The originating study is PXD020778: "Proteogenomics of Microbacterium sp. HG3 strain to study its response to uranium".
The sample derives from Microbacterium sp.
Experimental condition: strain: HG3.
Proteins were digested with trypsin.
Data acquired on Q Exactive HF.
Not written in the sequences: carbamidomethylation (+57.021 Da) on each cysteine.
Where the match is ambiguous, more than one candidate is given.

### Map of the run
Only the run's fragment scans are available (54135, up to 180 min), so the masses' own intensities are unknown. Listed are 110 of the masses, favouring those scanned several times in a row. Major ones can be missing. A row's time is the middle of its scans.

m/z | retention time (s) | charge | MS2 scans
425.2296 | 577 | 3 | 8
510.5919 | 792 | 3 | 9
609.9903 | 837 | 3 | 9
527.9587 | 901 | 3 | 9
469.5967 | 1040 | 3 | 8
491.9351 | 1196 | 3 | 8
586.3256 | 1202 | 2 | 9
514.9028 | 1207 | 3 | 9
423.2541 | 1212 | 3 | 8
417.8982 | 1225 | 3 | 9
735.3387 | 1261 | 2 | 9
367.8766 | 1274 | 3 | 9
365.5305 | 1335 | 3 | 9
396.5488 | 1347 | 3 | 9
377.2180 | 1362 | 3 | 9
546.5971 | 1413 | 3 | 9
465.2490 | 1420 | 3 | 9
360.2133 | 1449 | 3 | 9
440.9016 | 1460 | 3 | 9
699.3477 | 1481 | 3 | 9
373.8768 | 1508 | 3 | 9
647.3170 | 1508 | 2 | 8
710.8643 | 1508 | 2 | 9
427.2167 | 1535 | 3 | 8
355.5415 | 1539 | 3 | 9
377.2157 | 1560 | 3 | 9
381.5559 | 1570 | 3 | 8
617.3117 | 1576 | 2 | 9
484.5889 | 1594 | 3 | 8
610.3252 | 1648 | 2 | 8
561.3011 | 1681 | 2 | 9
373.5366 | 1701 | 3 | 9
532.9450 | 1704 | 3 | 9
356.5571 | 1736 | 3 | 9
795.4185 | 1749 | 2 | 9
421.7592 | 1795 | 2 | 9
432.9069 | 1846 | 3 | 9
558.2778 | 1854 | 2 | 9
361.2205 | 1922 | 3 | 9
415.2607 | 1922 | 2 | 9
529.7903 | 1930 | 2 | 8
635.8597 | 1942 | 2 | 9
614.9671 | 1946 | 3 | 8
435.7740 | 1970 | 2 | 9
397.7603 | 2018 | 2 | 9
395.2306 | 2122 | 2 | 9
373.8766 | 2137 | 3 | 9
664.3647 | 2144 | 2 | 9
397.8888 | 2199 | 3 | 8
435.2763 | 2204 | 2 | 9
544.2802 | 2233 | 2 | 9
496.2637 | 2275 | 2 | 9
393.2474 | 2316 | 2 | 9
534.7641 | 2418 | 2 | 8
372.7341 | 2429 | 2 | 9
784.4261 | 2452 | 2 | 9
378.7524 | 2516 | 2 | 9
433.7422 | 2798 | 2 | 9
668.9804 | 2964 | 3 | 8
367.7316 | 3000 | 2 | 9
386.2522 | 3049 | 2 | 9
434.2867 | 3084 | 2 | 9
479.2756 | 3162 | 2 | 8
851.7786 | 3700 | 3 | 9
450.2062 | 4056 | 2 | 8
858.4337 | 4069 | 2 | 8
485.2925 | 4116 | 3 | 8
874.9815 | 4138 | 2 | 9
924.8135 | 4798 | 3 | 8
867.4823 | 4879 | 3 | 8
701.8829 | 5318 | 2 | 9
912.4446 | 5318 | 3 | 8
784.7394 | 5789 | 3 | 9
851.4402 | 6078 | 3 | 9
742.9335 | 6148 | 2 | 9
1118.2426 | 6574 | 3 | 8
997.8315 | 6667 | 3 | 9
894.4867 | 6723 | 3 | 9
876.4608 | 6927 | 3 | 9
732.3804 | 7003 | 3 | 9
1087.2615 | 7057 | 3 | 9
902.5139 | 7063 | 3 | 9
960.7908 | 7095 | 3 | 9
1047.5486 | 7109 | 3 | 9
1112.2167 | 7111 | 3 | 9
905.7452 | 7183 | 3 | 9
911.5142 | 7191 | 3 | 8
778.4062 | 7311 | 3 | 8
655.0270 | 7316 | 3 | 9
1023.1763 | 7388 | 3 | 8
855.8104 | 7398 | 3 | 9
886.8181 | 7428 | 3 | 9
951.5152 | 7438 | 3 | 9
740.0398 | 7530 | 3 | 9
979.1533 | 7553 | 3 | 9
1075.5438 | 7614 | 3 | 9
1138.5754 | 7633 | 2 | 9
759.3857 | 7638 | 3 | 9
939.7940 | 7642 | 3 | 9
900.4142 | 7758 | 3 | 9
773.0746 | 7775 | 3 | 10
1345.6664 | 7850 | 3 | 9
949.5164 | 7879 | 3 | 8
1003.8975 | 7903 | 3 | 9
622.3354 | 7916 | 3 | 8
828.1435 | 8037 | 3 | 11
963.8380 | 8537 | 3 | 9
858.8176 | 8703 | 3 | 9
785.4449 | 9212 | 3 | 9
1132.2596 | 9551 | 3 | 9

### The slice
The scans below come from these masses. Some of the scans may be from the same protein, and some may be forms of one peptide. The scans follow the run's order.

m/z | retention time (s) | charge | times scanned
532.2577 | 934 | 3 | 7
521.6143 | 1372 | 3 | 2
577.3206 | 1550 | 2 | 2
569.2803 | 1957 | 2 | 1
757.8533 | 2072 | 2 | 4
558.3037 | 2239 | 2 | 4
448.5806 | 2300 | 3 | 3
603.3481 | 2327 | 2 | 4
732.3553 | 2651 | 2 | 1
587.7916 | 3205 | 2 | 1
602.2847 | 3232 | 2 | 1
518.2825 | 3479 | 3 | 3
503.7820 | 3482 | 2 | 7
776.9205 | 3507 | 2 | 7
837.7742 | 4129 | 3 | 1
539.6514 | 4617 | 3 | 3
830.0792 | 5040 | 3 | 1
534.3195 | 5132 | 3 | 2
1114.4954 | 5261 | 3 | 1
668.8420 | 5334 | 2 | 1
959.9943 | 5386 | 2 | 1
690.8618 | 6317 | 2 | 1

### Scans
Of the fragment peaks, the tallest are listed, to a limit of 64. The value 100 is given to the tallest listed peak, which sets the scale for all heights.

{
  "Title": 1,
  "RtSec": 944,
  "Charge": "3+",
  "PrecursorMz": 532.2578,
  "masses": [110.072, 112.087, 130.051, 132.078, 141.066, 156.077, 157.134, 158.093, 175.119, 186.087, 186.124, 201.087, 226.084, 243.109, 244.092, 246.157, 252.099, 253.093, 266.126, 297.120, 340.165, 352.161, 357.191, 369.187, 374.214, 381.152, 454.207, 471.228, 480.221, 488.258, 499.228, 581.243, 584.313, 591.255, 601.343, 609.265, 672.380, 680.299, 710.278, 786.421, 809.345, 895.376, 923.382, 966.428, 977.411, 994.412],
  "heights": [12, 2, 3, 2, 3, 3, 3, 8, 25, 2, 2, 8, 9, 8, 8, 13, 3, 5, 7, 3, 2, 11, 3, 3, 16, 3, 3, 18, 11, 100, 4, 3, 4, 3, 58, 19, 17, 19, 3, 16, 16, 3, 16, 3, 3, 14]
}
Interpretation: VDHQEAENALNQAR
Confidence in the match: high
Source protein: YajQ family cyclic di-GMP-binding protein (NMQ05_14680, A0ACD4B4C5, Microbacterium maritypicum)
Labelled peaks: 110.072 is immonium H, 112.087 is immonium R-17, 158.093 is y1-17, 175.119 is y1, 186.087 is NA internal, 201.087 is EA internal, 226.084 is EN-18 internal, 243.109 is NQ internal, 244.092 is EN internal, 246.157 is y2, 253.093 is DH internal, 266.126 is HQ internal, 352.161 is b3, 357.191 is y3-17, 374.214 is y3, 381.152 is DHQ internal, 471.228 is y4-17, 480.221 is b4, 488.258 is y4, 584.313 is y5-17, 591.255 is b5-18, 601.343 is y5, 609.265 is b5, 672.380 is y6, 680.299 is b6, 786.421 is y7, 809.345 is b7, 923.382 is b8

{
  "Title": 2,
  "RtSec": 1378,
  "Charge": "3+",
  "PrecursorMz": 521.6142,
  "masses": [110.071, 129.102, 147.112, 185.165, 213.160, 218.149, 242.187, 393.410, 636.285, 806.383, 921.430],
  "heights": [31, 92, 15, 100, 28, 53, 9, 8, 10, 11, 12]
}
Interpretation: IVSTLKDGISSEN(deam)AK
Confidence in the match: low
Also possible: IVSTIKDGISSEN(deam)AK (low)
Source protein: YajQ family cyclic di-GMP-binding protein (NMQ05_14680, A0ACD4B4C5, Microbacterium maritypicum)
Labelled peaks for the leading candidate: 129.102 is y1-18, 147.112 is y1, 185.165 is a2, 213.160 is b2, 218.149 is y2, 242.187 is LK internal, 636.285 is y6, 806.383 is y8, 921.430 is y9

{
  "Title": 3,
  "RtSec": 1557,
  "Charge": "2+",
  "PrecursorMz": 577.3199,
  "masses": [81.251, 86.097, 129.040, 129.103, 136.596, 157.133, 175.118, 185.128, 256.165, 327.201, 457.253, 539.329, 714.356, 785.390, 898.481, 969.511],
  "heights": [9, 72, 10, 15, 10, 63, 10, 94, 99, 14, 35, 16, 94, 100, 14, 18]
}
Interpretation: LAALAGAEPQGR
Confidence in the match: high
Labelled peaks: 86.097 is immonium L/I, 157.133 is a2, 175.118 is y1, 185.128 is b2, 256.165 is b3, 327.201 is AALA internal, 457.253 is y4, 714.356 is y7, 785.390 is y8, 898.481 is y9, 969.511 is y10

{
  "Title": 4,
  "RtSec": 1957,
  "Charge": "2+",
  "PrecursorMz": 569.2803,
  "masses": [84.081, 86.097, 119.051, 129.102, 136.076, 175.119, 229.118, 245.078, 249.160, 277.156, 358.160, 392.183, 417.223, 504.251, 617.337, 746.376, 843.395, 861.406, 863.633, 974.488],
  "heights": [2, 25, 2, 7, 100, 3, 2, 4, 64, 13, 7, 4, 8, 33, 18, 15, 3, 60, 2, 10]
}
Interpretation: YLDELSGGQR
Confidence in the match: high
Source protein: ATP-binding cassette domain-containing protein (NMQ05_03535, A0ACD4B8B4, Microbacterium maritypicum)
Labelled peaks: 86.097 is immonium L/I, 136.076 is immonium Y, 175.119 is y1, 229.118 is LD internal, 245.078 is DE internal, 249.160 is a2, 277.156 is b2, 358.160 is LDE internal, 392.183 is b3, 417.223 is y4, 504.251 is y5, 617.337 is y6, 746.376 is y7, 843.395 is y8-18, 861.406 is y8, 974.488 is y9

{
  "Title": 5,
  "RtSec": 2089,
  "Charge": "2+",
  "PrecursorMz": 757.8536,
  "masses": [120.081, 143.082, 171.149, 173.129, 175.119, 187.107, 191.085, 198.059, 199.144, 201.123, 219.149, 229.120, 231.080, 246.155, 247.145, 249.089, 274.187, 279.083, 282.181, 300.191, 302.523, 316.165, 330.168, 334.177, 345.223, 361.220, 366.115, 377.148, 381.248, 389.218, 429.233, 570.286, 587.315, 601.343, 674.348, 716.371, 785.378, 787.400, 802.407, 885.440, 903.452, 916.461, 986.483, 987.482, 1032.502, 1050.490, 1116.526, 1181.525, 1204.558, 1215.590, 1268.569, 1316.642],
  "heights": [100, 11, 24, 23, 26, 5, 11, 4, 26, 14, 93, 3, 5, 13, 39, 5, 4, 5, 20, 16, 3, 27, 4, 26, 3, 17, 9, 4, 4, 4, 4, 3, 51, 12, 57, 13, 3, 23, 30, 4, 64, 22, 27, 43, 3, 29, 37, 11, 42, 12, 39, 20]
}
Interpretation: FVSMM(ox)TQSPESVR
Confidence in the match: high
Source protein: F0F1 ATP synthase subunit gamma (NMQ05_10725, A0ACD4B256, Microbacterium maritypicum)
Labelled peaks: 120.081 is immonium F, 175.119 is y1, 187.107 is VS internal, 219.149 is a2, 231.080 is M(ox)T-18 internal, 247.145 is b2, 249.089 is M(ox)T internal, 274.187 is y2, 279.083 is MM(ox) internal, 316.165 is b3-18, 334.177 is b3, 361.220 is y3, 366.115 is SMM(ox) internal, 377.148 is M(ox)TQ internal, 570.286 is y5-17, 587.315 is y5, 674.348 is y6, 785.378 is y7-17, 802.407 is y7, 885.440 is y8-18, 903.452 is y8, 1050.490 is y9, 1181.525 is y10, 1204.558 is y11-64, 1268.569 is y11

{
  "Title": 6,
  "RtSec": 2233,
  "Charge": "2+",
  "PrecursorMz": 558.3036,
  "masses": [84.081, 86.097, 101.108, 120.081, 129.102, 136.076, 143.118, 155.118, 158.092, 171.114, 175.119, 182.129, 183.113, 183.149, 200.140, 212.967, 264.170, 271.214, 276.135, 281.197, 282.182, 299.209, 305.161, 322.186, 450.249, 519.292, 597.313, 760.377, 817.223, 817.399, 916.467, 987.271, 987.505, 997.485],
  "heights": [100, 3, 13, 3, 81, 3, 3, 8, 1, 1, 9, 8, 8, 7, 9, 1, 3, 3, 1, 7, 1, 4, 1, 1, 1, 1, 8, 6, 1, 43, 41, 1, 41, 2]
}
Interpretation: KAVGYFQFR
Confidence in the match: high
Source protein: F0F1 ATP synthase subunit gamma (NMQ05_10725, A0ACD4B256, Microbacterium maritypicum)
Labelled peaks: 84.081 is immonium K-17, 101.108 is a1, 120.081 is immonium F, 136.076 is immonium Y, 143.118 is AV-28 internal, 158.092 is y1-17, 171.114 is AV internal, 175.119 is y1, 182.129 is b2-18, 183.113 is b2-17, 200.140 is b2, 271.214 is a3, 276.135 is FQ internal, 281.197 is b3-18, 282.182 is b3-17, 299.209 is b3, 305.161 is y2-17, 322.186 is y2, 450.249 is y3, 519.292 is b5, 597.313 is y4, 760.377 is y5, 817.399 is y6, 916.467 is y7, 987.505 is y8

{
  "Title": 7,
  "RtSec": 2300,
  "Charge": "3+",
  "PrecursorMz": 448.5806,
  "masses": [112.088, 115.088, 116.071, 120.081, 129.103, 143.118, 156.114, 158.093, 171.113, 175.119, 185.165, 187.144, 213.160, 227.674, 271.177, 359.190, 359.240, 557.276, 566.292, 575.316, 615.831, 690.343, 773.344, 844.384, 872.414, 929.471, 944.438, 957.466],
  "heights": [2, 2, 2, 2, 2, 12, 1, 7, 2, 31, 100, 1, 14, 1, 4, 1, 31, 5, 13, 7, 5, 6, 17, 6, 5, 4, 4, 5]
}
Interpretation: LVGLDRDTDALR
Confidence in the match: high
Source protein: 16S rRNA (Cytosine(1402)-N(4))-methyltransferase RsmH (rsmH, A0ACD4BA88, Microbacterium maritypicum)
Labelled peaks: 112.088 is immonium R-17, 143.118 is GL-28 internal, 158.093 is y1-17, 171.113 is GL internal, 175.119 is y1, 185.165 is a2, 213.160 is b2, 271.177 is y2-17, 359.240 is y3, 566.292 is y10^2, 575.316 is y5, 615.831 is y11^2, 690.343 is y6, 944.438 is y8-17

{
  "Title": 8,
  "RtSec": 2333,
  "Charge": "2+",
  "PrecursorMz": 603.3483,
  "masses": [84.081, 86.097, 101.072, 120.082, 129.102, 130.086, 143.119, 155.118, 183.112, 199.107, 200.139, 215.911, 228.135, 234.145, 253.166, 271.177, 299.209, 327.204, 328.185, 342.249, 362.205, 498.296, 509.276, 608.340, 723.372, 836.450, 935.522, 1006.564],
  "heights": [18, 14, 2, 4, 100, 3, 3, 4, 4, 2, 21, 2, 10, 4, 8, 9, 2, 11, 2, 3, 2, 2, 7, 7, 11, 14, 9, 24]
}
Interpretation: AKAVLDVFQSK
Confidence in the match: high
Source protein: YajQ family cyclic di-GMP-binding protein (NMQ05_14680, A0ACD4B4C5, Microbacterium maritypicum)
Labelled peaks: 84.081 is immonium K-17, 86.097 is immonium L/I, 101.072 is immonium Q, 120.082 is immonium F, 129.102 is y1-18, 130.086 is y1-17, 183.112 is b2-17, 200.139 is b2, 234.145 is y2, 253.166 is b3-18, 271.177 is b3, 299.209 is KAV internal, 328.185 is VLD internal, 362.205 is y3, 509.276 is y4, 608.340 is y5, 723.372 is y6, 836.450 is y7, 935.522 is y8, 1006.564 is y9

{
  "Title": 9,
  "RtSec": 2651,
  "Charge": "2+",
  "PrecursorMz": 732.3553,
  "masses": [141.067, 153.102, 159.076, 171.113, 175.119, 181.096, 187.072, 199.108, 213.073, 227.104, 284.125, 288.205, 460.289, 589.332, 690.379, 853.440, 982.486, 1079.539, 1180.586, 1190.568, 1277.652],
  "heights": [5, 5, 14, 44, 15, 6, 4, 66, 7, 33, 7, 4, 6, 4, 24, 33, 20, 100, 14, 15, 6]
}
Interpretation: DAPTPEYTEATLR
Confidence in the match: high
Labelled peaks: 159.076 is a2, 171.113 is PT-28 internal, 175.119 is y1, 181.096 is PT-18 internal, 187.072 is b2, 199.108 is PT internal, 227.104 is PE internal, 284.125 is b3, 288.205 is y2, 460.289 is y4, 589.332 is y5, 690.379 is y6, 853.440 is y7, 982.486 is y8, 1079.539 is y9, 1180.586 is y10

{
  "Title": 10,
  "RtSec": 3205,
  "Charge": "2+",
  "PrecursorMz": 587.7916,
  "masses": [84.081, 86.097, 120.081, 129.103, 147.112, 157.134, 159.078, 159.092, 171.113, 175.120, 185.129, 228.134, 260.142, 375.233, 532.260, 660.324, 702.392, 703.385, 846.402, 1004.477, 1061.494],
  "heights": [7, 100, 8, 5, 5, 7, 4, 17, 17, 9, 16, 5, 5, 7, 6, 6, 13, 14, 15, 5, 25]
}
Interpretation: IGGTWQNWGR
Confidence in the match: high
Labelled peaks: 86.097 is immonium L/I, 159.078 is GT internal, 159.092 is immonium W, 171.113 is b2, 175.120 is y1, 228.134 is b3, 532.260 is y4, 660.324 is y5, 846.402 is y6, 1004.477 is y8, 1061.494 is y9

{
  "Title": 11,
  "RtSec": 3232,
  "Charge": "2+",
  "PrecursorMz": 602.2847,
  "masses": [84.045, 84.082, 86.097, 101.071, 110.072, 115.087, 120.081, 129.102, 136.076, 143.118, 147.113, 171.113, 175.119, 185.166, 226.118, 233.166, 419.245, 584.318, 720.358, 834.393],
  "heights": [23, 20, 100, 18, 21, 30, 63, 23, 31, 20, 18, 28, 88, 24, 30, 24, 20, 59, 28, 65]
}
Interpretation: SGPQNWDMLR
Confidence in the match: medium
Labelled peaks: 84.045 is immonium Q-17, 86.097 is immonium L/I, 101.071 is immonium Q, 175.119 is y1, 226.118 is PQ internal, 419.245 is y3, 720.358 is y5, 834.393 is y6

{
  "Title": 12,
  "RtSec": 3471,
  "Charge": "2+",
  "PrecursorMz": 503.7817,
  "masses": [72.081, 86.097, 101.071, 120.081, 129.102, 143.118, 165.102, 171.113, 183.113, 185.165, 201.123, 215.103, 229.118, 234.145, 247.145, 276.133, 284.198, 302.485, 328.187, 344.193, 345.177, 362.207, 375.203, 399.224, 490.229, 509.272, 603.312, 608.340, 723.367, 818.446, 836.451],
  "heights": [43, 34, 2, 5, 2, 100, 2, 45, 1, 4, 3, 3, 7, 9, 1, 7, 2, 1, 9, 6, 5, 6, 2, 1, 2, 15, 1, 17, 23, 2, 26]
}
Against scan 8, this peptide measures about 199.13 Da lighter. The peaks in common include that scan's y2, y3, y4, y5, y6 and y7.
Interpretation: AVLDVFQSK
Confidence in the match: high
Source protein: YajQ family cyclic di-GMP-binding protein (NMQ05_14680, A0ACD4B4C5, Microbacterium maritypicum)
Labelled peaks: 72.081 is immonium V, 86.097 is immonium L/I, 101.071 is immonium Q, 120.081 is immonium F, 129.102 is y1-18, 143.118 is a2, 171.113 is b2, 201.123 is LD-28 internal, 215.103 is DV internal, 229.118 is LD internal, 234.145 is y2, 247.145 is VF internal, 276.133 is FQ internal, 284.198 is b3, 328.187 is VLD internal, 344.193 is y3-18, 345.177 is y3-17, 362.207 is y3, 375.203 is VFQ internal, 399.224 is b4, 490.229 is DVFQ internal, 509.272 is y4, 608.340 is y5, 723.367 is y6, 818.446 is y7-18, 836.451 is y7

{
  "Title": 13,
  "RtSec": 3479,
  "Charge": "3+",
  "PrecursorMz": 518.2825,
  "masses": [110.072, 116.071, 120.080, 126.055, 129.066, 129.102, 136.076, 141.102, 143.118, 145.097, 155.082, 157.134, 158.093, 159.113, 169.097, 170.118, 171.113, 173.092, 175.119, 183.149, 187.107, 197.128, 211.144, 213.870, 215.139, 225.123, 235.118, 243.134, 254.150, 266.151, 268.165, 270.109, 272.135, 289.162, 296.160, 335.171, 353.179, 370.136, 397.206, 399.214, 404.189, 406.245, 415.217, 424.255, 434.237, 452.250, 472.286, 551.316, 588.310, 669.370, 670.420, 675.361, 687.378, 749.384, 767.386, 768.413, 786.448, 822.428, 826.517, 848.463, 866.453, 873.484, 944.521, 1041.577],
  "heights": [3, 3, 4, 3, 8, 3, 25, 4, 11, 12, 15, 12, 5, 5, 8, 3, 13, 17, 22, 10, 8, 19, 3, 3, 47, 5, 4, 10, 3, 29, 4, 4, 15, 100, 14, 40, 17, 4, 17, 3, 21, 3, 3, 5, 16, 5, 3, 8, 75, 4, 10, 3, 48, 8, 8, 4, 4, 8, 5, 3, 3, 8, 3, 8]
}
Interpretation: EIATPPASVVALDNR
Confidence in the match: high
Labelled peaks: 141.102 is PA-28 internal, 143.118 is VA-28 internal, 145.097 is AT-28 internal, 155.082 is AT-18 internal, 158.093 is y1-17, 159.113 is SV-28 internal, 169.097 is PA internal, 171.113 is VA internal, 173.092 is AT internal, 175.119 is y1, 187.107 is SV internal, 215.139 is a2, 225.123 is b2-18, 243.134 is b2, 266.151 is PPA internal, 272.135 is y2-17, 289.162 is y2, 296.160 is b3-18, 353.179 is PPAS internal, 397.206 is b4-18, 404.189 is y3, 415.217 is b4, 452.250 is PPASV internal, 551.316 is PPASVV internal, 588.310 is y5, 669.370 is y6-18, 687.378 is y6, 749.384 is b8-18, 767.386 is b8, 786.448 is y7, 866.453 is b9, 873.484 is y8, 944.521 is y9, 1041.577 is y10

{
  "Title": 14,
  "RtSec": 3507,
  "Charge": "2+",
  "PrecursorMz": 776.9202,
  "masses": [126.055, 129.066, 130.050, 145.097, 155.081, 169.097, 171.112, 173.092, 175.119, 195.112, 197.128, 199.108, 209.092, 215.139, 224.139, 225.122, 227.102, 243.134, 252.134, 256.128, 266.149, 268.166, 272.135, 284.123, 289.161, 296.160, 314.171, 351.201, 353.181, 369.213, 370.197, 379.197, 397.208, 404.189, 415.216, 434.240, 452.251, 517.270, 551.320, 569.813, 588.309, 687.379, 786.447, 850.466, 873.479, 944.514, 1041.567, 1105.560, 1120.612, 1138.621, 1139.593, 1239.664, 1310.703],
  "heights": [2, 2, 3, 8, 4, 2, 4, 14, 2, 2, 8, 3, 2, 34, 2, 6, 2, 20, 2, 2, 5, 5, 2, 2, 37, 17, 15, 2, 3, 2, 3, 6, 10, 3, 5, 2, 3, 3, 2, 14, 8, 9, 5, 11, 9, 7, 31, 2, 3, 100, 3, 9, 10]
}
The same neutral mass as scan 13, in a different charge state and at about the same time. The peaks in common include that scan's y2, y3, y5, y6, y7, y8, y9 and y10.
Interpretation: EIATPPASVVALDNR
Confidence in the match: high
Labelled peaks: 145.097 is AT-28 internal, 155.081 is AT-18 internal, 169.097 is PA internal, 171.112 is VA internal, 173.092 is AT internal, 175.119 is y1, 195.112 is PP internal, 199.108 is TP internal, 215.139 is a2, 225.122 is b2-18, 243.134 is b2, 256.128 is PAS internal, 266.149 is PPA internal, 272.135 is y2-17, 289.161 is y2, 296.160 is b3-18, 314.171 is b3, 353.181 is PPAS internal, 397.208 is b4-18, 404.189 is y3, 415.216 is b4, 452.251 is PPASV internal, 517.270 is y4, 551.320 is PPASVV internal, 569.813 is y11^2, 588.309 is y5, 687.379 is y6, 786.447 is y7, 873.479 is y8, 944.514 is y9, 1041.567 is y10, 1120.612 is y11-18, 1138.621 is y11, 1239.664 is y12, 1310.703 is y13

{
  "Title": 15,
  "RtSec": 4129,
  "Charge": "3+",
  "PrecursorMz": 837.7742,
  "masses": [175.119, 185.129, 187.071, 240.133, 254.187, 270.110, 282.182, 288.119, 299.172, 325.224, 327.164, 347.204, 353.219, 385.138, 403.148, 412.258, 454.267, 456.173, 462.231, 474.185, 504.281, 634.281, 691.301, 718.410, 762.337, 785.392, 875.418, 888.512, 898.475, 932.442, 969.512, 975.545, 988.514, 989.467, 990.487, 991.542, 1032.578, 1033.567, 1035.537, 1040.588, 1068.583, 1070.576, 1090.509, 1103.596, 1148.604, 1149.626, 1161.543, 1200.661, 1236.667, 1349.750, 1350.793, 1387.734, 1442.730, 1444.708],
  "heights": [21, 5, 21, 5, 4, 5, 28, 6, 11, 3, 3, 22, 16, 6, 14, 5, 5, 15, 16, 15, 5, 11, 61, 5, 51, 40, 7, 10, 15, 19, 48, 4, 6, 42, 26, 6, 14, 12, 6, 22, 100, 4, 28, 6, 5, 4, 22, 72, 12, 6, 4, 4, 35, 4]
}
Interpretation: no confident match
A peptide near this m/z would explain some peaks: DATDAPAGSGLTITLDR, 2+, precursor 837.42. Ions: 175.119 is y1, 187.071 is b2, 288.119 is b3, 403.148 is b4, 474.185 is b5, 504.281 is y4, 718.410 is y6, 888.512 is y8, 975.545 is y9, 1200.661 is y12

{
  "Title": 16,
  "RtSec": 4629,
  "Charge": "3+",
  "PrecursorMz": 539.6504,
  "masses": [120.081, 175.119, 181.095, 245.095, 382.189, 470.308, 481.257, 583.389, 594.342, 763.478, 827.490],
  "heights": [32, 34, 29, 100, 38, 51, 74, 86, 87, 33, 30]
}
Interpretation: MLHVLPVPM(ox)IVVPR
Confidence in the match: high
Labelled peaks: 175.119 is y1, 245.095 is PM(ox) internal, 382.189 is b3, 470.308 is y4, 481.257 is b4, 583.389 is y5, 594.342 is b5, 763.478 is y7-64

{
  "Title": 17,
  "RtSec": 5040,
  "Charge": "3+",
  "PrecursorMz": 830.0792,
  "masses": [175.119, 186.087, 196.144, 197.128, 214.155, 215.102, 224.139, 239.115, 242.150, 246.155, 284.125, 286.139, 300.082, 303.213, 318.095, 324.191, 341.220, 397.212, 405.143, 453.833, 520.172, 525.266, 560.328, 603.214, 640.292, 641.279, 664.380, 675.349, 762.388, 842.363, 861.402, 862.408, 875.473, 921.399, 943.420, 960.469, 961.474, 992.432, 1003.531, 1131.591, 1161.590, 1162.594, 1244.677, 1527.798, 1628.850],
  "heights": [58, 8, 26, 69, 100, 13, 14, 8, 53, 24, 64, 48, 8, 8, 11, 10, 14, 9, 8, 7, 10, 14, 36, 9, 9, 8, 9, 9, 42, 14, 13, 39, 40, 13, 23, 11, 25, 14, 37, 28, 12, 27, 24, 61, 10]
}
Interpretation: QLVDSDMATPADLQQISDAWKR
Confidence in the match: high
Labelled peaks: 175.119 is y1, 214.155 is a2, 215.102 is VD internal, 224.139 is b2-18, 242.150 is b2, 284.125 is PAD internal, 300.082 is DSD-18 internal, 303.213 is y2, 318.095 is DSD internal, 324.191 is b3-17, 341.220 is b3, 405.143 is SDMA internal, 525.266 is b5-18, 560.328 is y4, 640.292 is b6-18, 641.279 is b6-17, 675.349 is y5, 762.388 is y6, 842.363 is b8-18, 875.473 is y7, 943.420 is b9-18, 1003.531 is y8, 1131.591 is y9, 1244.677 is y10, 1527.798 is y13, 1628.850 is y14

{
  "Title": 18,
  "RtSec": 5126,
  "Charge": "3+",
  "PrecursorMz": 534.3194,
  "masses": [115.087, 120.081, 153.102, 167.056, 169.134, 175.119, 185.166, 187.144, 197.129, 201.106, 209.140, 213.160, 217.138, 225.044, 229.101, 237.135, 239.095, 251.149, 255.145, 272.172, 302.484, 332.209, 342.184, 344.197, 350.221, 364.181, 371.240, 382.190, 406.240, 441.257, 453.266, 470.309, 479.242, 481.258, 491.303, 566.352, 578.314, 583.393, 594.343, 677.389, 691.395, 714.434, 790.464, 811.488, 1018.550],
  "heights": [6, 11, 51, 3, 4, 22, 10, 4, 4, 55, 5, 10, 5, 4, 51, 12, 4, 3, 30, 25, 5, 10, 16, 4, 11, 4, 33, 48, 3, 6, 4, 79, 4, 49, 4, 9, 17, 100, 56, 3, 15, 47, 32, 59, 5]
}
Against scan 16, this peptide measures about 15.99 Da lighter. Shared peaks include scan 16's b3, b4, b5, y1, y4 and y5.
Interpretation: MLHVLPVPMIVVPR
Confidence in the match: high
Labelled peaks: 169.134 is PV-28 internal, 175.119 is y1, 185.166 is VL-28 internal, 197.129 is PV internal, 201.106 is PM-28 internal, 209.140 is HV-28 internal, 213.160 is VL internal, 217.138 is a2, 229.101 is PM internal, 237.135 is HV internal, 251.149 is LH internal, 255.145 is y2-17, 272.172 is y2, 342.184 is PMI internal, 344.197 is MIV internal, 350.221 is LHV internal, 364.181 is b3-18, 371.240 is y3, 382.190 is b3, 453.266 is a4, 470.309 is y4, 481.258 is b4, 566.352 is a5, 583.393 is y5, 594.343 is b5, 691.395 is b6, 714.434 is y6, 790.464 is b7, 811.488 is y7, 1018.550 is b9

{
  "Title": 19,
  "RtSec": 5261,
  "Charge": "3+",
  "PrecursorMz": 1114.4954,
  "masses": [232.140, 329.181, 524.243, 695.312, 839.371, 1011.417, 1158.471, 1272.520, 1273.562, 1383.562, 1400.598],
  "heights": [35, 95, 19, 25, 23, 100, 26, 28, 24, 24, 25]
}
Interpretation: TVQIFGDGSGNYTDGDVTIQNFGDGSGNYEGR via the M+1 peak
Confidence in the match: fairly high
Labelled peaks: 232.140 is y2, 329.181 is b3, 524.243 is y4, 695.312 is y6, 839.371 is y8, 1011.417 is y10, 1158.471 is y11, 1272.520 is y12, 1383.562 is y13-17, 1400.598 is y13

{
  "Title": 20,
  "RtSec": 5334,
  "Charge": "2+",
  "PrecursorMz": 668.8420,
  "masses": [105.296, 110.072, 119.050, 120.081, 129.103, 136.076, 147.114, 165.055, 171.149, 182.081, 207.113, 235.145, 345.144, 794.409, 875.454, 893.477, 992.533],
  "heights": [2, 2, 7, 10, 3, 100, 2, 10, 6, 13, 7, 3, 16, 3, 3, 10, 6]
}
Interpretation: VVDGPSGPLAVYY
Confidence in the match: fairly high
Source protein: ATP-binding cassette domain-containing protein (NMQ05_03535, A0ACD4B8B4, Microbacterium maritypicum)
Labelled peaks: 136.076 is immonium Y, 171.149 is a2, 182.081 is y1, 345.144 is y2, 875.454 is b10-18, 893.477 is b10, 992.533 is b11

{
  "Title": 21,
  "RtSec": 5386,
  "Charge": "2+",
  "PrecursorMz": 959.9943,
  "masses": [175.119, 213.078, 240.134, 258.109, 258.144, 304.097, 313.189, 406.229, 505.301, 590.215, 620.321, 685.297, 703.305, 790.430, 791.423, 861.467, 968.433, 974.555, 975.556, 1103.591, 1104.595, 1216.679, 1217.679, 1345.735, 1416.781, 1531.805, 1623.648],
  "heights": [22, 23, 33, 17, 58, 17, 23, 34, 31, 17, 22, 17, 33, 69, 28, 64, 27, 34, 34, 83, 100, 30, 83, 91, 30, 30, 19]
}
Interpretation: LSGMDAGAIEIAGLDVASTK
Confidence in the match: fairly high
Source protein: ATP-binding cassette domain-containing protein (NMQ05_03535, A0ACD4B8B4, Microbacterium maritypicum)
Labelled peaks: 240.134 is b3-18, 258.144 is b3, 304.097 is GMD internal, 313.189 is AGAI internal, 406.229 is y4, 505.301 is y5, 620.321 is y6, 685.297 is b8-18, 703.305 is b8, 790.430 is y8, 861.467 is y9, 974.555 is y10, 975.556 is y10+i, 1103.591 is y11, 1104.595 is y11+i, 1216.679 is y12

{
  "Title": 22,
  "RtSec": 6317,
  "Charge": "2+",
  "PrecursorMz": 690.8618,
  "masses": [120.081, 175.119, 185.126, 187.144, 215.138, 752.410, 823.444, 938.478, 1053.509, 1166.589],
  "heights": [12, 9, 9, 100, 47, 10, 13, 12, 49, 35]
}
Interpretation: TLIDDASMVLFR
Confidence in the match: high
Source protein: GntR family transcriptional regulator (F6W70_02840, A0AAD3X4U2, Microbacterium maritypicum)
Labelled peaks: 120.081 is immonium F, 175.119 is y1, 187.144 is a2, 215.138 is b2, 752.410 is y6, 823.444 is y7, 938.478 is y8, 1053.509 is y9, 1166.589 is y10

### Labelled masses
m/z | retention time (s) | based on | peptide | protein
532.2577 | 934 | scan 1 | VDHQEAENALNQAR | YajQ family cyclic di-GMP-binding protein (A0ACD4B4C5)
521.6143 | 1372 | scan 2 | IVSTLKDGISSEN(deam)AK (I or L uncertain) | YajQ family cyclic di-GMP-binding protein (A0ACD4B4C5)
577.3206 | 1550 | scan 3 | LAALAGAEPQGR | -
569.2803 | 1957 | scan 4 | YLDELSGGQR | ATP-binding cassette domain-containing protein (A0ACD4B8B4)
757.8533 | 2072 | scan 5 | FVSMM(ox)TQSPESVR | F0F1 ATP synthase subunit gamma (A0ACD4B256)
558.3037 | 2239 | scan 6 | KAVGYFQFR | F0F1 ATP synthase subunit gamma (A0ACD4B256)
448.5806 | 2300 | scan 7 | LVGLDRDTDALR | rsmH
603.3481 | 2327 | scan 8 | AKAVLDVFQSK | YajQ family cyclic di-GMP-binding protein (A0ACD4B4C5)
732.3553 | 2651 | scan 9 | DAPTPEYTEATLR | -
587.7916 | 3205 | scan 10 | IGGTWQNWGR | -
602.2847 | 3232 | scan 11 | SGPQNWDMLR (uncertain) | -
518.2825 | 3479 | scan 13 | EIATPPASVVALDNR | -
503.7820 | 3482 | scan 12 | AVLDVFQSK | YajQ family cyclic di-GMP-binding protein (A0ACD4B4C5)
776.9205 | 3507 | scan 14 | EIATPPASVVALDNR | -
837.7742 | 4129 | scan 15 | no label | -
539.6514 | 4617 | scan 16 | MLHVLPVPM(ox)IVVPR | -
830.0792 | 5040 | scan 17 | QLVDSDMATPADLQQISDAWKR | -
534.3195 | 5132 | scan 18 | MLHVLPVPMIVVPR | -
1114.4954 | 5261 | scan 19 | TVQIFGDGSGNYTDGDVTIQNFGDGSGNYEGR via the M+1 peak | -
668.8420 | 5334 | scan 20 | VVDGPSGPLAVYY | ATP-binding cassette domain-containing protein (A0ACD4B8B4)
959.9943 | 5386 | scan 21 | LSGMDAGAIEIAGLDVASTK | ATP-binding cassette domain-containing protein (A0ACD4B8B4)
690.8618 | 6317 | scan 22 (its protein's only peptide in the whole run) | TLIDDASMVLFR | GntR family transcriptional regulator (A0AAD3X4U2) (rests on one peptide)

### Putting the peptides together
- Scans 1, 2, 8 and 12: 4 peptides of YajQ family cyclic di-GMP-binding protein (NMQ05_14680, A0ACD4B4C5, Microbacterium maritypicum). These scans cover residues 12-25, 58-68 and 93-107 of its 162 residues.
- Scans 4, 20 and 21: 3 peptides of ATP-binding cassette domain-containing protein (NMQ05_03535, A0ACD4B8B4, Microbacterium maritypicum). These scans cover residues 50-69, 132-141 and 239-251 of its 251 residues.
- Scans 5 and 6: 2 peptides of F0F1 ATP synthase subunit gamma (NMQ05_10725, A0ACD4B256, Microbacterium maritypicum). These scans cover residues 122-130 and 180-192 of its 298 residues.